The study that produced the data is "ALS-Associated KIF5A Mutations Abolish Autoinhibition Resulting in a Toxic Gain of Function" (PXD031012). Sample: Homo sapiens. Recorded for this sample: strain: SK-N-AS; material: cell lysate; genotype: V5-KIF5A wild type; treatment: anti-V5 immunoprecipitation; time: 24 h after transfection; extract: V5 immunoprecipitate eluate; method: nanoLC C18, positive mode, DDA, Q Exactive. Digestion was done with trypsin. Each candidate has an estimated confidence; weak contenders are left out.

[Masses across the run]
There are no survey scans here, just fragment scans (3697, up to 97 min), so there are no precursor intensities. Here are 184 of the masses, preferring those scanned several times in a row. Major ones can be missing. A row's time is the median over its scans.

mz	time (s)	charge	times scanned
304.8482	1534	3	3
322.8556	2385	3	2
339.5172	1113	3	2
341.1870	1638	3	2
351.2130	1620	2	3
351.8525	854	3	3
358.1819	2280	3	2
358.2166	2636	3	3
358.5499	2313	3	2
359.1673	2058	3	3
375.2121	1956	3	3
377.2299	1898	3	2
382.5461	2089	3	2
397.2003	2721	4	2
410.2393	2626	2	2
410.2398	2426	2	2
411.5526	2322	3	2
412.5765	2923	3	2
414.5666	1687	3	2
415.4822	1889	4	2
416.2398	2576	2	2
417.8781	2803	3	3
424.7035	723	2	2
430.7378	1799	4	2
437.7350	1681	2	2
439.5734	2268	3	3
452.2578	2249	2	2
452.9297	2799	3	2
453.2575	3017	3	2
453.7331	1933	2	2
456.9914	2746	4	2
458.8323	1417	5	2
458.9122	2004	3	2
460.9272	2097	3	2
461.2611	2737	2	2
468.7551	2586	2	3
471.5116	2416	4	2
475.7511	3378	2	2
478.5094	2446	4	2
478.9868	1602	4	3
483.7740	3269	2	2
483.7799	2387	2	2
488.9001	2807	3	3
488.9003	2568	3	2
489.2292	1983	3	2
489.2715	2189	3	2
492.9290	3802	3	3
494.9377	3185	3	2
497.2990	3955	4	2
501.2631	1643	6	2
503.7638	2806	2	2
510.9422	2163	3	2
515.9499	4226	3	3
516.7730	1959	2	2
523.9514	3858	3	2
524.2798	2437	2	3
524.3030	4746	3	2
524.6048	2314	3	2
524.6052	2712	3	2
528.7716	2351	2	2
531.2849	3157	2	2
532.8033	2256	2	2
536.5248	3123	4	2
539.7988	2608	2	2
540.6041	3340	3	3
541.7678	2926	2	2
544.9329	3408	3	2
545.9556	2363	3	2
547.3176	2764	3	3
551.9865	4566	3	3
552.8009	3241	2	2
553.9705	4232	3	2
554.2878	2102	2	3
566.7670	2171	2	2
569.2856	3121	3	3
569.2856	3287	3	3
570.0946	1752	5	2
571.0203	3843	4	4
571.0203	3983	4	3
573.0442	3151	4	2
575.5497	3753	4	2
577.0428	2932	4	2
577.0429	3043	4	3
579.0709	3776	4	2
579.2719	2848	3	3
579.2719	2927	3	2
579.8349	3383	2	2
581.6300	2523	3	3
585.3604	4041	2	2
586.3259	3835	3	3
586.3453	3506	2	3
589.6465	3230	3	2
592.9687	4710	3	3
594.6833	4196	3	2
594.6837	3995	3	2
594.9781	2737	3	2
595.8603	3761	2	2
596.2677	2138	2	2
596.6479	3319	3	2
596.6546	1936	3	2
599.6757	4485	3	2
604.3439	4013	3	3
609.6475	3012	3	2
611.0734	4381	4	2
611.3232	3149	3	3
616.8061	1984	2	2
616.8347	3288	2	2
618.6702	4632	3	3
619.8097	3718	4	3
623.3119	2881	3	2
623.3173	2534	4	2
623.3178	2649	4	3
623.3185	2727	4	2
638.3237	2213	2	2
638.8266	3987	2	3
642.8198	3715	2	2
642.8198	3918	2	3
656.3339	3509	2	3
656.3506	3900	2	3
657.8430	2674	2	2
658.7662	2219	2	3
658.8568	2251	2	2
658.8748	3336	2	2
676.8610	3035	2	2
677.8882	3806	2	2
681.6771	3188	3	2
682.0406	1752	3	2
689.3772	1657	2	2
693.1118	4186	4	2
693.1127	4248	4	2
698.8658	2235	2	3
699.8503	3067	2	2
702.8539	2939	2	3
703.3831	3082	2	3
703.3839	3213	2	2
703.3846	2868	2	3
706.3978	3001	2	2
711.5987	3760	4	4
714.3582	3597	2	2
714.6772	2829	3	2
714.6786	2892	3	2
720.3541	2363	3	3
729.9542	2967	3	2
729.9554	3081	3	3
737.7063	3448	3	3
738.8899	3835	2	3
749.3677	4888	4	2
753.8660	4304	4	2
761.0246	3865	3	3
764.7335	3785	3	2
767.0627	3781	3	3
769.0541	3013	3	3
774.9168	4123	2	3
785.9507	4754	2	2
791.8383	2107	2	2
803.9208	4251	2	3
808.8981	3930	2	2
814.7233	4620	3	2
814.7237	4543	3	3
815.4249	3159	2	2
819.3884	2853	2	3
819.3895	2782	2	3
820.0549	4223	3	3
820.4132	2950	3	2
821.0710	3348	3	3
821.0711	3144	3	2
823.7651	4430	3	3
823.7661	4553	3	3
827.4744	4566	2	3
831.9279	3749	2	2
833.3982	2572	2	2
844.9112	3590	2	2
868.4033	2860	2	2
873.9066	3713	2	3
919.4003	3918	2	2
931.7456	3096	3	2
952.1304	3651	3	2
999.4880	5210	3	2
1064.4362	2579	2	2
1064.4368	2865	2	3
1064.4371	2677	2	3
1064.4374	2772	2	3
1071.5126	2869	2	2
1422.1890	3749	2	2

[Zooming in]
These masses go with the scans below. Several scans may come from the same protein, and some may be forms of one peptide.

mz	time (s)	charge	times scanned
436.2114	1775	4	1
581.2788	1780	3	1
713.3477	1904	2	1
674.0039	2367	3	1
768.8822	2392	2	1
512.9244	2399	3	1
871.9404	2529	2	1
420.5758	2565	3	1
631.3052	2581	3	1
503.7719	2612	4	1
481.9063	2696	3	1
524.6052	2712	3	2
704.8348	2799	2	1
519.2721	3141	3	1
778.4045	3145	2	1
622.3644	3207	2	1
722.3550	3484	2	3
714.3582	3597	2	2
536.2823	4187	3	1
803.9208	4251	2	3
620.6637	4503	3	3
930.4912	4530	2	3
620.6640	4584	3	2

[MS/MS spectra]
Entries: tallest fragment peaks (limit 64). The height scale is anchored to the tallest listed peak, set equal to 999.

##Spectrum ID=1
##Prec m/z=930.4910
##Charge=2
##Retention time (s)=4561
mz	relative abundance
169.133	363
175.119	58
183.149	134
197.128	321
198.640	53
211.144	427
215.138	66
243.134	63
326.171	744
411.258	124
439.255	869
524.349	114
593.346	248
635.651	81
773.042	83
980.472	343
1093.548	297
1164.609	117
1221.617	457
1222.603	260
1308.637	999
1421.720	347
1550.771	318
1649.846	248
Proposed sequence: LPVEISGAIEEEFTVAR
Certainty: firm
Ions assigned:
internal PV-CO: 169.133
y1: 175.119
a2: 183.149
internal PV: 197.128
b2: 211.144
internal EI-CO: 215.138
internal EI: 243.134
internal PVE: 326.171
a4: 411.258
b4: 439.255
y5: 593.346
y8: 980.472
y9: 1093.548
y10: 1164.609
y11: 1221.617
y12: 1308.637
y13: 1421.720
y14: 1550.771
y15: 1649.846

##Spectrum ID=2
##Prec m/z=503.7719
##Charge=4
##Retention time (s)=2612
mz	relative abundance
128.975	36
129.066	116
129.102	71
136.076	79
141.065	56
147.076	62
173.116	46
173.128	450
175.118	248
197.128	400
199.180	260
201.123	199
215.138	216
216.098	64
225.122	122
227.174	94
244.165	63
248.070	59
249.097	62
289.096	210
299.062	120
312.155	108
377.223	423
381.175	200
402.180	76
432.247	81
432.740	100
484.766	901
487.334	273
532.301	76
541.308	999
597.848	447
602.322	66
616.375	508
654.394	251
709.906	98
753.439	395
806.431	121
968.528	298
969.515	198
Proposed sequence: ELSSC(cam)QLLISQHEAKIR
Certainty: firm
Ions assigned:
internal LS-CO: 173.128
y1: 175.118
internal LL-CO: 199.180
internal LS: 201.123
a2: 215.138
internal SQ: 216.098
b2-H2O: 225.122
internal LL: 227.174
internal SC(cam): 248.070
internal C(cam)Q: 289.096
b3-H2O: 312.155
y6++: 377.223
internal C(cam)QL: 402.180
y7-H2O++: 432.247
y7-NH3++: 432.740
y8++: 484.766
y4: 487.334
y9-H2O++: 532.301
y9++: 541.308
y10++: 597.848
y5: 616.375
y11++: 654.394
y12-NH3++: 709.906
y6: 753.439
y8: 968.528

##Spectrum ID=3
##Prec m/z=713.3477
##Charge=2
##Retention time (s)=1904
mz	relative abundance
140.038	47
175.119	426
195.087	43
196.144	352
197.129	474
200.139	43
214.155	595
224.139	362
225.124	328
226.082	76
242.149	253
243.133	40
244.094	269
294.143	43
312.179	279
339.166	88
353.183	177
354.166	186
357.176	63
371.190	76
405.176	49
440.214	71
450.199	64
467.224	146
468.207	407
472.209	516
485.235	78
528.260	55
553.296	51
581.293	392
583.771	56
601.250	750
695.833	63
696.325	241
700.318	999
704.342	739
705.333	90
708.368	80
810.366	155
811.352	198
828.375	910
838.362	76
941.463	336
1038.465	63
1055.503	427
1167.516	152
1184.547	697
Proposed sequence: QLENLQVEC(cam)HR
Certainty: firm
Ions assigned:
y1: 175.119
a2: 214.155
b2-H2O: 224.139
b2-NH3: 225.124
internal EN-H2O: 226.082
b2: 242.149
internal LE: 243.133
internal EN: 244.094
y2: 312.179
internal LEN-H2O: 339.166
b3-H2O: 353.183
b3-NH3: 354.166
internal LEN: 357.176
b3: 371.190
b4-H2O: 467.224
b4-NH3: 468.207
y3: 472.209
b4: 485.235
y8++: 528.260
b5-NH3: 581.293
y9-H2O++: 583.771
y4: 601.250
y5: 700.318
p-H2O++: 704.342
b6-H2O: 708.368
y6-H2O: 810.366
y6-NH3: 811.352
y6: 828.375
y7: 941.463
y8: 1055.503
y9-NH3: 1167.516
y9: 1184.547

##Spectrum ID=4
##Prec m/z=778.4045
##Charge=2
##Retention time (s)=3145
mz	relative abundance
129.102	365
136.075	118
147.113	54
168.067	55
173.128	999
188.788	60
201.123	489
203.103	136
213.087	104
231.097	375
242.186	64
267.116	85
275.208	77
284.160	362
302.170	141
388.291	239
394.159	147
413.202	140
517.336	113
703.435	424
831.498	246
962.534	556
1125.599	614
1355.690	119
Proposed sequence: SLTEYMQSVELKK
Certainty: firm
Ions assigned:
y1-H2O: 129.102
Y immonium: 136.075
y1: 147.113
a2: 173.128
b2: 201.123
internal TE-CO: 203.103
internal TE-H2O: 213.087
internal TE: 231.097
internal LK: 242.186
y2: 275.208
b3-H2O: 284.160
b3: 302.170
y3: 388.291
internal TEY: 394.159
b4-H2O: 413.202
y4: 517.336
y6: 703.435
y7: 831.498
y8: 962.534
y9: 1125.599
y11: 1355.690

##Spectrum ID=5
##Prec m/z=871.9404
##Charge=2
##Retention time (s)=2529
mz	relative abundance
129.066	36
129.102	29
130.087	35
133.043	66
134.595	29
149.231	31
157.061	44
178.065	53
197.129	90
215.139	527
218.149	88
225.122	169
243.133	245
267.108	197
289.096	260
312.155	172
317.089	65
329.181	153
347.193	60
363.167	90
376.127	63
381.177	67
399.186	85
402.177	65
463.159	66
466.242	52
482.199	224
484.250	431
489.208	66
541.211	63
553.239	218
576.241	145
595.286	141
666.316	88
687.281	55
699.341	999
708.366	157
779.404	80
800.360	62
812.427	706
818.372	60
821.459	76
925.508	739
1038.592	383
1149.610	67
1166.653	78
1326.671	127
Compared with scan 2, the neutral mass is about 269.19 Da lighter. Moved by the same mass: that scan's y5 to 347.193 (y3 here), y6 to 484.250 (y4 here), y8 to 699.341 (y6 here).
Proposed sequence: ELSSC(cam)QLLISQHEAK
Certainty: firm
Ions assigned:
y1-H2O: 129.102
y1-NH3: 130.087
C(cam) immonium: 133.043
a2: 215.139
y2: 218.149
b2-H2O: 225.122
b2: 243.133
internal HE: 267.108
internal C(cam)Q: 289.096
b3-H2O: 312.155
y3-H2O: 329.181
y3: 347.193
internal SC(cam)Q: 376.127
b4-H2O: 399.186
internal C(cam)QL: 402.177
internal SSC(cam)Q: 463.159
y4-H2O: 466.242
internal SQHE: 482.199
y4: 484.250
y5-NH3: 595.286
b6-H2O: 687.281
y6: 699.341
b7-H2O: 800.360
y7: 812.427
b7: 818.372
y8: 925.508
y9: 1038.592
y10: 1166.653
y11: 1326.671

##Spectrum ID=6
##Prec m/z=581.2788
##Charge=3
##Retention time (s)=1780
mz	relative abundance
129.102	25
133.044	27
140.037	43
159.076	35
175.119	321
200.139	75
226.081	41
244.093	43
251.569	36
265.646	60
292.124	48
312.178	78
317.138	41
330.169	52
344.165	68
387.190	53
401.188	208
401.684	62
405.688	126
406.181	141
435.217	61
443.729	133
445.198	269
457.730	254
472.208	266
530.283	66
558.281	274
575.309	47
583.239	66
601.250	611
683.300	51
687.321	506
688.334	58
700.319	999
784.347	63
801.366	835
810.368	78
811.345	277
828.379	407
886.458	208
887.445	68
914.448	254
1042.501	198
Compared with scan 3, this peptide measures about 316.13 Da heavier. Shared peaks include that scan's y1, y2, y3, y4, y5 and y6. Shifted by that mass: that scan's b2 to 558.281 (b4 here), b3 to 687.321 (b5 here), b4 to 801.366 (b6 here).
Proposed sequence: C(cam)RQLENLQVEC(cam)HR
Certainty: firm
Ions assigned:
a1: 133.044
b2++: 159.076
y1: 175.119
internal EN-H2O: 226.081
internal EN: 244.093
y4-H2O++: 292.124
y2: 312.178
b2: 317.138
b5++: 344.165
b6++: 401.188
y6-H2O++: 405.688
y6-NH3++: 406.181
b3: 445.198
b7++: 457.730
y3: 472.208
a4: 530.283
b4: 558.281
y4-H2O: 583.239
y4: 601.250
y5-NH3: 683.300
b5: 687.321
y5: 700.319
b6: 801.366
y6-H2O: 810.368
y6-NH3: 811.345
y6: 828.379
a7: 886.458
b7: 914.448
b8: 1042.501

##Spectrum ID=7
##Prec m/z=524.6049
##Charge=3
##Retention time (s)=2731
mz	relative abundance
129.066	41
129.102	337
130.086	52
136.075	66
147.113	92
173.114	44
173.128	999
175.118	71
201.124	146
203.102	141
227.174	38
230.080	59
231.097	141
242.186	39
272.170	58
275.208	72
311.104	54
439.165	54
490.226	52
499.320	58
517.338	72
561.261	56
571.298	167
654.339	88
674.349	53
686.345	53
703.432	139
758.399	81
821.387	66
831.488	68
Compared with scan 4, the neutral mass is about 16.00 Da heavier. Shared peaks include scan 4's b2, y1, y2, y4, y6 and y7.
Proposed sequence: SLTEYM(ox)QSVELKK
Certainty: firm
Ions assigned:
y1-H2O: 129.102
y1-NH3: 130.086
Y immonium: 136.075
y1: 147.113
a2: 173.128
b2: 201.124
internal TE-CO: 203.102
internal TE: 231.097
internal LK: 242.186
y2: 275.208
internal YM(ox): 311.104
internal YM(ox)Q: 439.165
y4-H2O: 499.320
y4: 517.338
y9++: 571.298
y11++: 686.345
y6: 703.432
y7: 831.488

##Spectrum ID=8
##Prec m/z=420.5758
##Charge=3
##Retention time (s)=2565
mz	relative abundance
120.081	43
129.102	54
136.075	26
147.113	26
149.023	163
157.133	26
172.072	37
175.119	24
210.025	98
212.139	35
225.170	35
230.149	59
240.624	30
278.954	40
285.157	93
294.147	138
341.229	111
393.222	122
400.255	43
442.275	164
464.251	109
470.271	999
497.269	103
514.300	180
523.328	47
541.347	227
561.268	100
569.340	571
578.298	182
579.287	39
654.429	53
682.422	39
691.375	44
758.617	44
Proposed sequence: RIAEVLNGLM(ox)K
Certainty: firm
Ions assigned:
y1-H2O: 129.102
y1: 147.113
internal NG: 172.072
y2-CH4SO: 230.149
internal LNG: 285.157
y2: 294.147
b3: 341.229
y4-CH4SO: 400.255
a4: 442.275
y4: 464.251
b4: 470.271
y5-CH4SO: 514.300
a5: 541.347
y5-NH3: 561.268
b5: 569.340
y5: 578.298
a6: 654.429
b6: 682.422
y6: 691.375

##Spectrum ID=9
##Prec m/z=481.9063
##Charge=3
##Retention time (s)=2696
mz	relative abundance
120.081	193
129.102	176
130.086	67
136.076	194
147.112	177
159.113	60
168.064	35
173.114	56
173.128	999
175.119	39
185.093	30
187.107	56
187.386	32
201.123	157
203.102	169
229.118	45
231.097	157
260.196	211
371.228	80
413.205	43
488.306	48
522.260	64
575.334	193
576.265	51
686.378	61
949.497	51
Compared with scan 7, this peptide measures about 128.10 Da lighter. Recurring here: scan 7's b2 and y1. Shifted by that mass: that scan's y6 to 575.334 (y5 here).
Proposed sequence: SLTEYM(ox)QSVELK
Certainty: good
Ions assigned:
y1-H2O: 129.102
y1-NH3: 130.086
Y immonium: 136.076
y1: 147.112
internal SV-CO: 159.113
a2: 173.128
internal SV: 187.107
b2: 201.123
internal TE-CO: 203.102
internal VE: 229.118
internal TE: 231.097
y2: 260.196
y3-H2O: 371.228
b4-H2O: 413.205
y4: 488.306
y5: 575.334
b5-H2O: 576.265
y6-NH3: 686.378
y8-CH4SO: 949.497

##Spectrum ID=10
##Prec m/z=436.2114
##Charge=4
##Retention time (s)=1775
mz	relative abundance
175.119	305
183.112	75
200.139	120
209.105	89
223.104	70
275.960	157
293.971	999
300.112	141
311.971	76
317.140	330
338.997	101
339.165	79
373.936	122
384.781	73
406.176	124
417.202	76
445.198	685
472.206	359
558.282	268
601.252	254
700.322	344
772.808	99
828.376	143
The same neutral mass as scan 6, at another charge and at about the same time. Shared peaks include that scan's b2, b3, b4, y1, y3, y4, y5 and y6.
Proposed sequence: C(cam)RQLENLQVEC(cam)HR
Certainty: firm
Ions assigned:
y1: 175.119
b3++: 223.104
b2-NH3: 300.112
b2: 317.140
y6-NH3++: 406.176
a3: 417.202
b3: 445.198
y3: 472.206
b4: 558.282
y4: 601.252
y5: 700.322
y6: 828.376

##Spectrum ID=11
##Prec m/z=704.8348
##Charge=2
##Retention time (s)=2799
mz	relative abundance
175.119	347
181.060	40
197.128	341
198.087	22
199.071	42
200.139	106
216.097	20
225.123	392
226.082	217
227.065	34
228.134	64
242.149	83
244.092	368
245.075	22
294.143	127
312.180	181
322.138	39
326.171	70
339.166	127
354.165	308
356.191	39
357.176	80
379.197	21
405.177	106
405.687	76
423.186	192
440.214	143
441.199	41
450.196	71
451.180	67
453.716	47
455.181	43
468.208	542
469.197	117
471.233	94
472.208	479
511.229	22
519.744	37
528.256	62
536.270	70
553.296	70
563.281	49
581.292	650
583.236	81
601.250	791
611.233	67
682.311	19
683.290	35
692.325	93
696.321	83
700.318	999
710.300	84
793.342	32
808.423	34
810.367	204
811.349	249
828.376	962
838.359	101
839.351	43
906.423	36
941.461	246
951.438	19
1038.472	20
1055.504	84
Compared with scan 3, this peptide measures about 17.03 Da lighter. Recurring here: scan 3's y2, y3, y4, y5, y6, y7, y8 and y8++. Shifted by that mass: scan 3's b2 to 225.123, b3 to 354.165, b4 to 468.208.
Proposed sequence: (pyro)-QLENLQVEC(cam)HR
Certainty: firm
Ions assigned:
y1: 175.119
a2: 197.128
internal NL-CO: 200.139
internal EN-CO: 216.097
b2: 225.123
internal EN-H2O: 226.082
internal NL: 228.134
internal LQ: 242.149
internal EN: 244.092
y2: 312.180
a3: 326.171
internal LEN-H2O: 339.166
b3: 354.165
internal NLQ: 356.191
internal LEN: 357.176
y6-H2O++: 405.687
a4: 440.214
b4-H2O: 450.196
b4-NH3: 451.180
y3-NH3: 455.181
b4: 468.208
y7++: 471.233
y3: 472.208
y8-NH3++: 519.744
y8++: 528.256
a5: 553.296
b5-H2O: 563.281
b5: 581.292
y4-H2O: 583.236
y4: 601.250
y5-H2O: 682.311
y5-NH3: 683.290
b6-NH3: 692.325
p-NH3++: 696.321
y5: 700.318
b7: 808.423
y6-H2O: 810.367
y6-NH3: 811.349
y6: 828.376
y7: 941.461
y8-NH3: 1038.472
y8: 1055.504

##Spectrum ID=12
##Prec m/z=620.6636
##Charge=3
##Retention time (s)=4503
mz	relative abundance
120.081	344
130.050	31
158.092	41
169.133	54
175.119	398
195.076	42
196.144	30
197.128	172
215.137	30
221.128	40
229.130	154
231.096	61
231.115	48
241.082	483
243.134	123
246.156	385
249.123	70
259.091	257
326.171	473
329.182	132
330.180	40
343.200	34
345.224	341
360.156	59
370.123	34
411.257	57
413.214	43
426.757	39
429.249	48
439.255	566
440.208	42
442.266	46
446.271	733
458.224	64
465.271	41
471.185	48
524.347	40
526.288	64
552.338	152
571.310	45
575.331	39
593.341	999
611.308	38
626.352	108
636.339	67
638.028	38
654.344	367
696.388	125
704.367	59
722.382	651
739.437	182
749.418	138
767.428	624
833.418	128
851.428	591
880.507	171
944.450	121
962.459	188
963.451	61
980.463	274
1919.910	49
Same neutral mass as scan 1, at another charge. Recurring here: scan 1's b4, y1, y5 and y8.
Proposed sequence: LPVEISGAIEEEFTVAR
Certainty: firm
Ions assigned:
F immonium: 120.081
y1-NH3: 158.092
internal PV-CO: 169.133
y1: 175.119
internal PV: 197.128
internal EI-CO: 215.137
internal FT-CO: 221.128
y2-NH3: 229.130
internal EE-CO: 231.096
internal EE-H2O: 241.082
internal EI: 243.134
y2: 246.156
internal FT: 249.123
internal EE: 259.091
internal PVE: 326.171
internal ISGA: 329.182
y3: 345.224
a4: 411.257
y4-NH3: 429.249
b4: 439.255
y4: 446.271
a5: 524.347
internal PVEIS: 526.288
b5: 552.338
y5-H2O: 575.331
y5: 593.341
y11++: 611.308
b7: 696.388
y6-H2O: 704.367
y6: 722.382
a8: 739.437
b8-H2O: 749.418
b8: 767.428
y7-H2O: 833.418
y7: 851.428
b9: 880.507
y8-H2O: 962.459
y8: 980.463

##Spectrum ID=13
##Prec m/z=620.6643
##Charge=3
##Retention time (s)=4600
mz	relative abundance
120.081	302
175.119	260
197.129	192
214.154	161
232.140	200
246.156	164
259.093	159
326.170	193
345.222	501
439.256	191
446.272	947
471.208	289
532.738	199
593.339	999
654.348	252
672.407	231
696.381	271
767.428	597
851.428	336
The same precursor as scan 12, but 2 min later. Recurring here: that scan's b7, b8, y1, y2, y3, y4, y5 and y7.
Proposed sequence: LPVEISGAIEEEFTVAR
Certainty: firm
Ions assigned:
F immonium: 120.081
y1: 175.119
internal PV: 197.129
y2: 246.156
internal EE: 259.093
internal PVE: 326.170
y3: 345.222
b4: 439.256
y4: 446.272
y5: 593.339
b7: 696.381
b8: 767.428
y7: 851.428

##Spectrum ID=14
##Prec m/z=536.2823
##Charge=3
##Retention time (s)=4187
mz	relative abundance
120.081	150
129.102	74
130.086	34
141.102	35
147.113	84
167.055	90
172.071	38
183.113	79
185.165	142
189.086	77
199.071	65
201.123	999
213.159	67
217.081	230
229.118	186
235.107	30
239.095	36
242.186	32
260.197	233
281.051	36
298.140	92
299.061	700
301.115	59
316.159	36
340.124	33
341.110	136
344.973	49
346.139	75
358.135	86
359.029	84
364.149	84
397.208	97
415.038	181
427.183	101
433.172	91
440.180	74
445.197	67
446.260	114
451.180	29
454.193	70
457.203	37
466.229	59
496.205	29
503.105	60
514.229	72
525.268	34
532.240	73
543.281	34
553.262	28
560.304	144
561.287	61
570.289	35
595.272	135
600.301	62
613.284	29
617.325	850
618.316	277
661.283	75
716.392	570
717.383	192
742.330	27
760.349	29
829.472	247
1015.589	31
Proposed sequence: DLSEFSVIVGNGEIK
Certainty: firm
Ions assigned:
F immonium: 120.081
y1-H2O: 129.102
y1-NH3: 130.086
y1: 147.113
internal GN: 172.071
internal VI-CO: 185.165
internal SE-CO: 189.086
internal SE-H2O: 199.071
a2: 201.123
internal VI: 213.159
internal SE: 217.081
b2: 229.118
internal FS: 235.107
y2-H2O: 242.186
y2: 260.197
b3-H2O: 298.140
internal NGE: 301.115
internal SEF-H2O: 346.139
internal GNGE: 358.135
internal SEF: 364.149
b4-H2O: 427.183
b4: 445.197
y4: 446.260
internal SEFS: 451.180
y5-NH3: 543.281
y5: 560.304
y6-NH3: 600.301
y6: 617.325
b6-H2O: 661.283
y7: 716.392
b7-H2O: 760.349
y8: 829.472
y10: 1015.589

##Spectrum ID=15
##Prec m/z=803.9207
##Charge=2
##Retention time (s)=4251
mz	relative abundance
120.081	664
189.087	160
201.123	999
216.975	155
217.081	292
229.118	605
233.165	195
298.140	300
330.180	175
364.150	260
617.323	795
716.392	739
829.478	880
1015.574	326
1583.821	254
The same neutral mass as scan 14, in a different charge state. Shared peaks include that scan's b2, y6, y7, y8 and y10.
Proposed sequence: DLSEFSVIVGNGEIK
Certainty: good
Ions assigned:
F immonium: 120.081
internal SE-CO: 189.087
a2: 201.123
internal SE: 217.081
b2: 229.118
b3-H2O: 298.140
internal SEF: 364.150
y6: 617.323
y7: 716.392
y8: 829.478
y10: 1015.574

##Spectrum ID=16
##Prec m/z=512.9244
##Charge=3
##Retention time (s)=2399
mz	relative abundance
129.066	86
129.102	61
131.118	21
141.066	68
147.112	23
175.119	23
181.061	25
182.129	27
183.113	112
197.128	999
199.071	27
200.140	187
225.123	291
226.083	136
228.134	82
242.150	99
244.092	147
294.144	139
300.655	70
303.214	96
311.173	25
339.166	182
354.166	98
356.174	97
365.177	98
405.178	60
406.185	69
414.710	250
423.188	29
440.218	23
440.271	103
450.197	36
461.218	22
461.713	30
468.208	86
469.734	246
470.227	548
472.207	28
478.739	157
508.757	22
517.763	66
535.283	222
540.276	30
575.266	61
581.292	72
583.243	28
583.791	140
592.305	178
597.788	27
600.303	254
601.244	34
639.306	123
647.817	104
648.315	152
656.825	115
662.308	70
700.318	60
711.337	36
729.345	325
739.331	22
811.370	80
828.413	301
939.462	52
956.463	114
Relative to scan 11, the neutral mass is about 128.10 Da heavier. Shared peaks include scan 11's b2, b3, b4 and b5. Shifted by that mass: that scan's y1 to 303.214 (y2 here), y2 to 440.271 (y3 here), y3 to 600.303 (y4 here), y4 to 729.345 (y5 here), y5 to 828.413 (y6 here).
Proposed sequence: (pyro)-QLENLQVEC(cam)HRK
Certainty: firm
Ions assigned:
y1-H2O: 129.102
y1: 147.112
a2: 197.128
internal NL-CO: 200.140
b2: 225.123
internal EN-H2O: 226.083
internal NL: 228.134
internal LQ: 242.150
internal EN: 244.092
y4++: 300.655
y2: 303.214
b3: 354.166
y5-H2O++: 356.174
y5++: 365.177
y6++: 414.710
y3: 440.271
b4-H2O: 450.197
b4: 468.208
y7-H2O++: 469.734
y7-NH3++: 470.227
y7++: 478.739
y8++: 535.283
b5: 581.292
internal EC(cam)HR: 583.243
y9-NH3++: 583.791
y9++: 592.305
y4: 600.303
y10-H2O++: 647.817
y10-NH3++: 648.315
y10++: 656.825
y5-H2O: 711.337
y5: 729.345
y6: 828.413

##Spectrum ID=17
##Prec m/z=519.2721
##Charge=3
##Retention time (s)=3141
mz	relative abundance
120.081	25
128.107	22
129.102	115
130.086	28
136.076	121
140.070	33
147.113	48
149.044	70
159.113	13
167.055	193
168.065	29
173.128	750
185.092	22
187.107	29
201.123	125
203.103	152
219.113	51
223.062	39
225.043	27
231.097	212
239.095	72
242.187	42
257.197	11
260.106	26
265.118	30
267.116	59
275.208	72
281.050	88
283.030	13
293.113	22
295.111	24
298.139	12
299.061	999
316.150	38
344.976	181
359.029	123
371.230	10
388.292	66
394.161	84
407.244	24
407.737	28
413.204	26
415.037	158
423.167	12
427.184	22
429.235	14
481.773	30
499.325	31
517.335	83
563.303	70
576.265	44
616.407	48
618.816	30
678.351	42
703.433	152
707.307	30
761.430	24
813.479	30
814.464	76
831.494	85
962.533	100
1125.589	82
Same neutral mass as scan 4, in a different charge state and at about the same time. Recurring here: scan 4's y1, y2, y3, y4, y6, y7, y8 and y9.
Proposed sequence: SLTEYMQSVELKK
Certainty: firm
Ions assigned:
y1-H2O: 129.102
y1-NH3: 130.086
Y immonium: 136.076
y1: 147.113
internal SV-CO: 159.113
a2: 173.128
internal SV: 187.107
b2: 201.123
internal TE-CO: 203.103
internal TE: 231.097
internal LK: 242.187
y2-H2O: 257.197
internal MQ: 260.106
internal EY-CO: 265.118
internal YM-CO: 267.116
y2: 275.208
internal EY: 293.113
internal YM: 295.111
internal SVE-H2O: 298.139
internal SVE: 316.150
internal ELK: 371.230
y3: 388.292
internal TEY: 394.161
y7-H2O++: 407.244
y7-NH3++: 407.737
b4-H2O: 413.204
internal YMQ: 423.167
internal SVEL: 429.235
y8++: 481.773
y4-H2O: 499.325
y4: 517.335
y9++: 563.303
b5-H2O: 576.265
y5: 616.407
y10-H2O++: 618.816
y11++: 678.351
y6: 703.433
b6-H2O: 707.307
y7-H2O: 813.479
y7-NH3: 814.464
y7: 831.494
y8: 962.533
y9: 1125.589

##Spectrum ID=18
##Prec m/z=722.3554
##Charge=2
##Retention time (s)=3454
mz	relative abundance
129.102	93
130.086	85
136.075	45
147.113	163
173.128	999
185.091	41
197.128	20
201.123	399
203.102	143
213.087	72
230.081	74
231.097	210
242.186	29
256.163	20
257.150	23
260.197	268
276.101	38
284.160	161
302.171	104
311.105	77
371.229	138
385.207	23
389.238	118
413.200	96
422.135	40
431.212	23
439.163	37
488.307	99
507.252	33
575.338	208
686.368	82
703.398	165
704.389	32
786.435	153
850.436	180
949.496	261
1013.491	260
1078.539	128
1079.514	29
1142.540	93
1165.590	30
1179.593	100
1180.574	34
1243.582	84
The same neutral mass as scan 9, in a different charge state, but 13 min later. Recurring here: that scan's b2, y1, y2, y4 and y5.
Proposed sequence: SLTEYM(ox)QSVELK
Certainty: firm
Ions assigned:
y1-H2O: 129.102
y1-NH3: 130.086
Y immonium: 136.075
y1: 147.113
a2: 173.128
b2: 201.123
internal TE-CO: 203.102
internal TE-H2O: 213.087
internal TE: 231.097
y2-H2O: 242.186
y2: 260.197
internal M(ox)Q: 276.101
b3-H2O: 284.160
b3: 302.171
internal YM(ox): 311.105
y3-H2O: 371.229
y3: 389.238
b4-H2O: 413.200
b4: 431.212
internal YM(ox)Q: 439.163
y4: 488.307
y8++: 507.252
y5: 575.338
y6-NH3: 686.368
y6: 703.398
y7-CH4SO: 786.435
y7: 850.436
y8-CH4SO: 949.496
y8: 1013.491
y9-CH4SO: 1078.539
y9: 1142.540
y10-CH4SO: 1179.593
y10: 1243.582

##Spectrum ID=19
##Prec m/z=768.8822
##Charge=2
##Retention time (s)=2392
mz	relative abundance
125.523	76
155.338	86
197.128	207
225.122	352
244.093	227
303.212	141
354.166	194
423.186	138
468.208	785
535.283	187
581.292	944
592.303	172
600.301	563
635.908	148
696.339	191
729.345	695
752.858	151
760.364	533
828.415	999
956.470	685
The same neutral mass as scan 16, at another charge and at about the same time. Recurring here: that scan's b4, b5, y2, y4, y5, y6, y8++ and y9++.
Proposed sequence: (pyro)-QLENLQVEC(cam)HRK
Certainty: firm
Ions assigned:
a2: 197.128
b2: 225.122
internal EN: 244.093
y2: 303.212
b3: 354.166
b4: 468.208
y8++: 535.283
b5: 581.292
y9++: 592.303
y4: 600.301
y5: 729.345
p-NH3++: 760.364
y6: 828.415
y7: 956.470

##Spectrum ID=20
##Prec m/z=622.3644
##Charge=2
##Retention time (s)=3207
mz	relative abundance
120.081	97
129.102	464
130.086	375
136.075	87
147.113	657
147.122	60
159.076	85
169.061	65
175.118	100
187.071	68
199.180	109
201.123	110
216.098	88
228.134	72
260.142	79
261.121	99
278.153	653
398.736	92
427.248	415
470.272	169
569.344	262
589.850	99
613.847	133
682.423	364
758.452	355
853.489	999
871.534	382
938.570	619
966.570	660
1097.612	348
Relative to scan 8, the neutral mass is about 15.99 Da lighter. The peaks in common include that scan's b4, b5, b6 and y1. Moved by the same mass: scan 8's y2 to 278.153.
Proposed sequence: RIAEVLNGLMK
Certainty: firm
Ions assigned:
y1-H2O: 129.102
y1-NH3: 130.086
y1: 147.113
internal LN: 228.134
y2-H2O: 260.142
y2: 278.153
b7++: 398.736
b8++: 427.248
b4: 470.272
b5: 569.344
p-NH3++: 613.847
b6: 682.423
b8: 853.489
b9: 966.570
b10: 1097.612

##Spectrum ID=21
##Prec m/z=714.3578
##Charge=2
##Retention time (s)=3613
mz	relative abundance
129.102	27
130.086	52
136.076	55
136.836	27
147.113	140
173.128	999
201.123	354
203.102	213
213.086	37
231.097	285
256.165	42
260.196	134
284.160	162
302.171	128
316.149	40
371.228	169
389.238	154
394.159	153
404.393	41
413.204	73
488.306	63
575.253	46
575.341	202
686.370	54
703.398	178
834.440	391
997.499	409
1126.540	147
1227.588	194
Compared with scan 18, this peptide measures about 16.00 Da lighter. Shared peaks include scan 18's b2, b3, y1, y2, y3, y4, y5 and y6. Moved by the same mass: scan 18's y7 to 834.440, y8 to 997.499, y9 to 1126.540, y10 to 1227.588.
Proposed sequence: SLTEYMQSVELK
Certainty: firm
Ions assigned:
y1-H2O: 129.102
y1-NH3: 130.086
Y immonium: 136.076
y1: 147.113
a2: 173.128
b2: 201.123
internal TE-CO: 203.102
internal TE-H2O: 213.086
internal TE: 231.097
y2: 260.196
b3-H2O: 284.160
b3: 302.171
internal SVE: 316.149
y3-H2O: 371.228
y3: 389.238
internal TEY: 394.159
b4-H2O: 413.204
y4: 488.306
y5: 575.341
y6-NH3: 686.370
y6: 703.398
y7: 834.440
y8: 997.499
y9: 1126.540
y10: 1227.588

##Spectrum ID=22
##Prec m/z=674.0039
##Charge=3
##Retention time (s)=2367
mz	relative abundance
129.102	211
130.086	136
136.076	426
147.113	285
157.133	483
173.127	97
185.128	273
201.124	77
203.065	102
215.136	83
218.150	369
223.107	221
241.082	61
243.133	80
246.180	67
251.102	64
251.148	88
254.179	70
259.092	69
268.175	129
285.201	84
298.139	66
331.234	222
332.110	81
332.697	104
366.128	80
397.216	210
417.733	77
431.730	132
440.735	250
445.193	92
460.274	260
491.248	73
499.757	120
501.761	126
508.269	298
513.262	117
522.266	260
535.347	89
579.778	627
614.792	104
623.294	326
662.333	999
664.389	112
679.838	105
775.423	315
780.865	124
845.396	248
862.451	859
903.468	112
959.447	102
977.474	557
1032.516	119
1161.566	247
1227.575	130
Proposed sequence: KRHLEESYDSLSDELAK
Certainty: firm
Ions assigned:
y1-H2O: 129.102
y1-NH3: 130.086
Y immonium: 136.076
y1: 147.113
internal LA-CO: 157.133
internal LA: 185.128
y2-NH3: 201.124
internal DS: 203.065
internal LE-CO: 215.136
y2: 218.150
internal SY-CO: 223.107
internal EE-H2O: 241.082
internal LE: 243.133
internal SY: 251.102
internal HL: 251.148
internal EE: 259.092
b4++: 268.175
b2: 285.201
y3: 331.234
internal SDE: 332.110
b5++: 332.697
internal SYD: 366.128
b6++: 397.216
y8++: 431.730
b7++: 440.735
internal LSDE: 445.193
y4: 460.274
b8-H2O++: 513.262
b8++: 522.266
b4: 535.347
b9++: 579.778
b10-NH3++: 614.792
b10++: 623.294
y6: 662.333
b5: 664.389
b11++: 679.838
y7: 775.423
b13++: 780.865
b14++: 845.396
y8: 862.451
y9: 977.474
y11: 1227.575

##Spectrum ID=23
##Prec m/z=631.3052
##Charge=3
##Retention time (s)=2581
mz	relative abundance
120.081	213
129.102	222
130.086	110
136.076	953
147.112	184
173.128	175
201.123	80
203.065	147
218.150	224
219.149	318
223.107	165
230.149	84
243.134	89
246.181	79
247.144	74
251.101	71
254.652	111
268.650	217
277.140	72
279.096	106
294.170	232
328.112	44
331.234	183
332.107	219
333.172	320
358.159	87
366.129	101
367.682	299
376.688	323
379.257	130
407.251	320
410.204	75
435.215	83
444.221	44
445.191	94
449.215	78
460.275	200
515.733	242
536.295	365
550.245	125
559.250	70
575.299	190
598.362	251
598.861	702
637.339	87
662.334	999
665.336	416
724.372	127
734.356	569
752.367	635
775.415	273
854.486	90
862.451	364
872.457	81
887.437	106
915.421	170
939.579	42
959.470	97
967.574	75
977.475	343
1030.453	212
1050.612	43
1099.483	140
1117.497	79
Compared with scan 22, this peptide measures about 128.10 Da lighter. Recurring here: scan 22's y1, y2, y3, y4, y6, y7, y8 and y9. Shifted by that mass, divided by the ion's charge: scan 22's b4 to 407.251 (b3 here), b5 to 536.295 (b4 here), b5++ to 268.650 (b4++ here), b6++ to 333.172 (b5++ here), b7++ to 376.688 (b6++ here).
Proposed sequence: RHLEESYDSLSDELAK
Certainty: firm
Ions assigned:
y1-H2O: 129.102
y1-NH3: 130.086
Y immonium: 136.076
y1: 147.112
y2-NH3: 201.123
internal DS: 203.065
y2: 218.150
internal SY-CO: 223.107
internal LE: 243.134
internal SY: 251.101
b4++: 268.650
b2-NH3: 277.140
internal YD: 279.096
b2: 294.170
y3: 331.234
internal SDE: 332.107
b5++: 333.172
internal DEL: 358.159
internal SYD: 366.129
b6-H2O++: 367.682
b6++: 376.688
a3: 379.257
b3: 407.251
internal LSDE: 445.191
b7-H2O++: 449.215
y4: 460.275
b8++: 515.733
b4: 536.295
b9-H2O++: 550.245
b9++: 559.250
y5: 575.299
a5: 637.339
y6: 662.334
b5: 665.336
a6: 724.372
b6-H2O: 734.356
b6: 752.367
y7: 775.415
y8: 862.451
a7: 887.437
b7: 915.421
y9-H2O: 959.470
y9: 977.475
b8: 1030.453
b9-H2O: 1099.483
b9: 1117.497

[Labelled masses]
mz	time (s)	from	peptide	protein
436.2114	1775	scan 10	C(cam)RQLENLQVEC(cam)HR	KIF5A
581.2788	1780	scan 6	C(cam)RQLENLQVEC(cam)HR	KIF5A
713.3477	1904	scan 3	QLENLQVEC(cam)HR	KIF5A
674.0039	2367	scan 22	KRHLEESYDSLSDELAK	KIF5A
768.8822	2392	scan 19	(pyro)-QLENLQVEC(cam)HRK	KIF5A
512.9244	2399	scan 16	(pyro)-QLENLQVEC(cam)HRK	KIF5A
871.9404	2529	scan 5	ELSSC(cam)QLLISQHEAK	KIF5A
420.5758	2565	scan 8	RIAEVLNGLM(ox)K	KIF5A
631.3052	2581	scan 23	RHLEESYDSLSDELAK	KIF5A
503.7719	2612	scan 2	ELSSC(cam)QLLISQHEAKIR	KIF5A
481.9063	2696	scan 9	SLTEYM(ox)QSVELK	KIF5A
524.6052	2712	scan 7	SLTEYM(ox)QSVELKK	KIF5A
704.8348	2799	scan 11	(pyro)-QLENLQVEC(cam)HR	KIF5A
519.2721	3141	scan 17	SLTEYMQSVELKK	KIF5A
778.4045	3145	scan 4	SLTEYMQSVELKK	KIF5A
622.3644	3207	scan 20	RIAEVLNGLMK	KIF5A
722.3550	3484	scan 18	SLTEYM(ox)QSVELK	KIF5A
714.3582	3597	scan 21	SLTEYMQSVELK	KIF5A
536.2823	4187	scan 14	DLSEFSVIVGNGEIK	KIF5A
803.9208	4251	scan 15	DLSEFSVIVGNGEIK	KIF5A
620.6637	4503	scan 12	LPVEISGAIEEEFTVAR	KIF5A
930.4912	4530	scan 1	LPVEISGAIEEEFTVAR	KIF5A
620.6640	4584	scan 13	LPVEISGAIEEEFTVAR	KIF5A

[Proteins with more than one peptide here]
- Scans 1, 2, 3, 4, 5, 6, 7, 8, 9, 10, 11, 12, 13, 14, 15, 16, 17, 18, 19, 20, 21, 22 and 23: 12 peptides of Kinesin heavy chain isoform 5A (KIF5A, Q12840). These scans cover residues 546-588, 605-618 and 625-670 of its 1032 residues.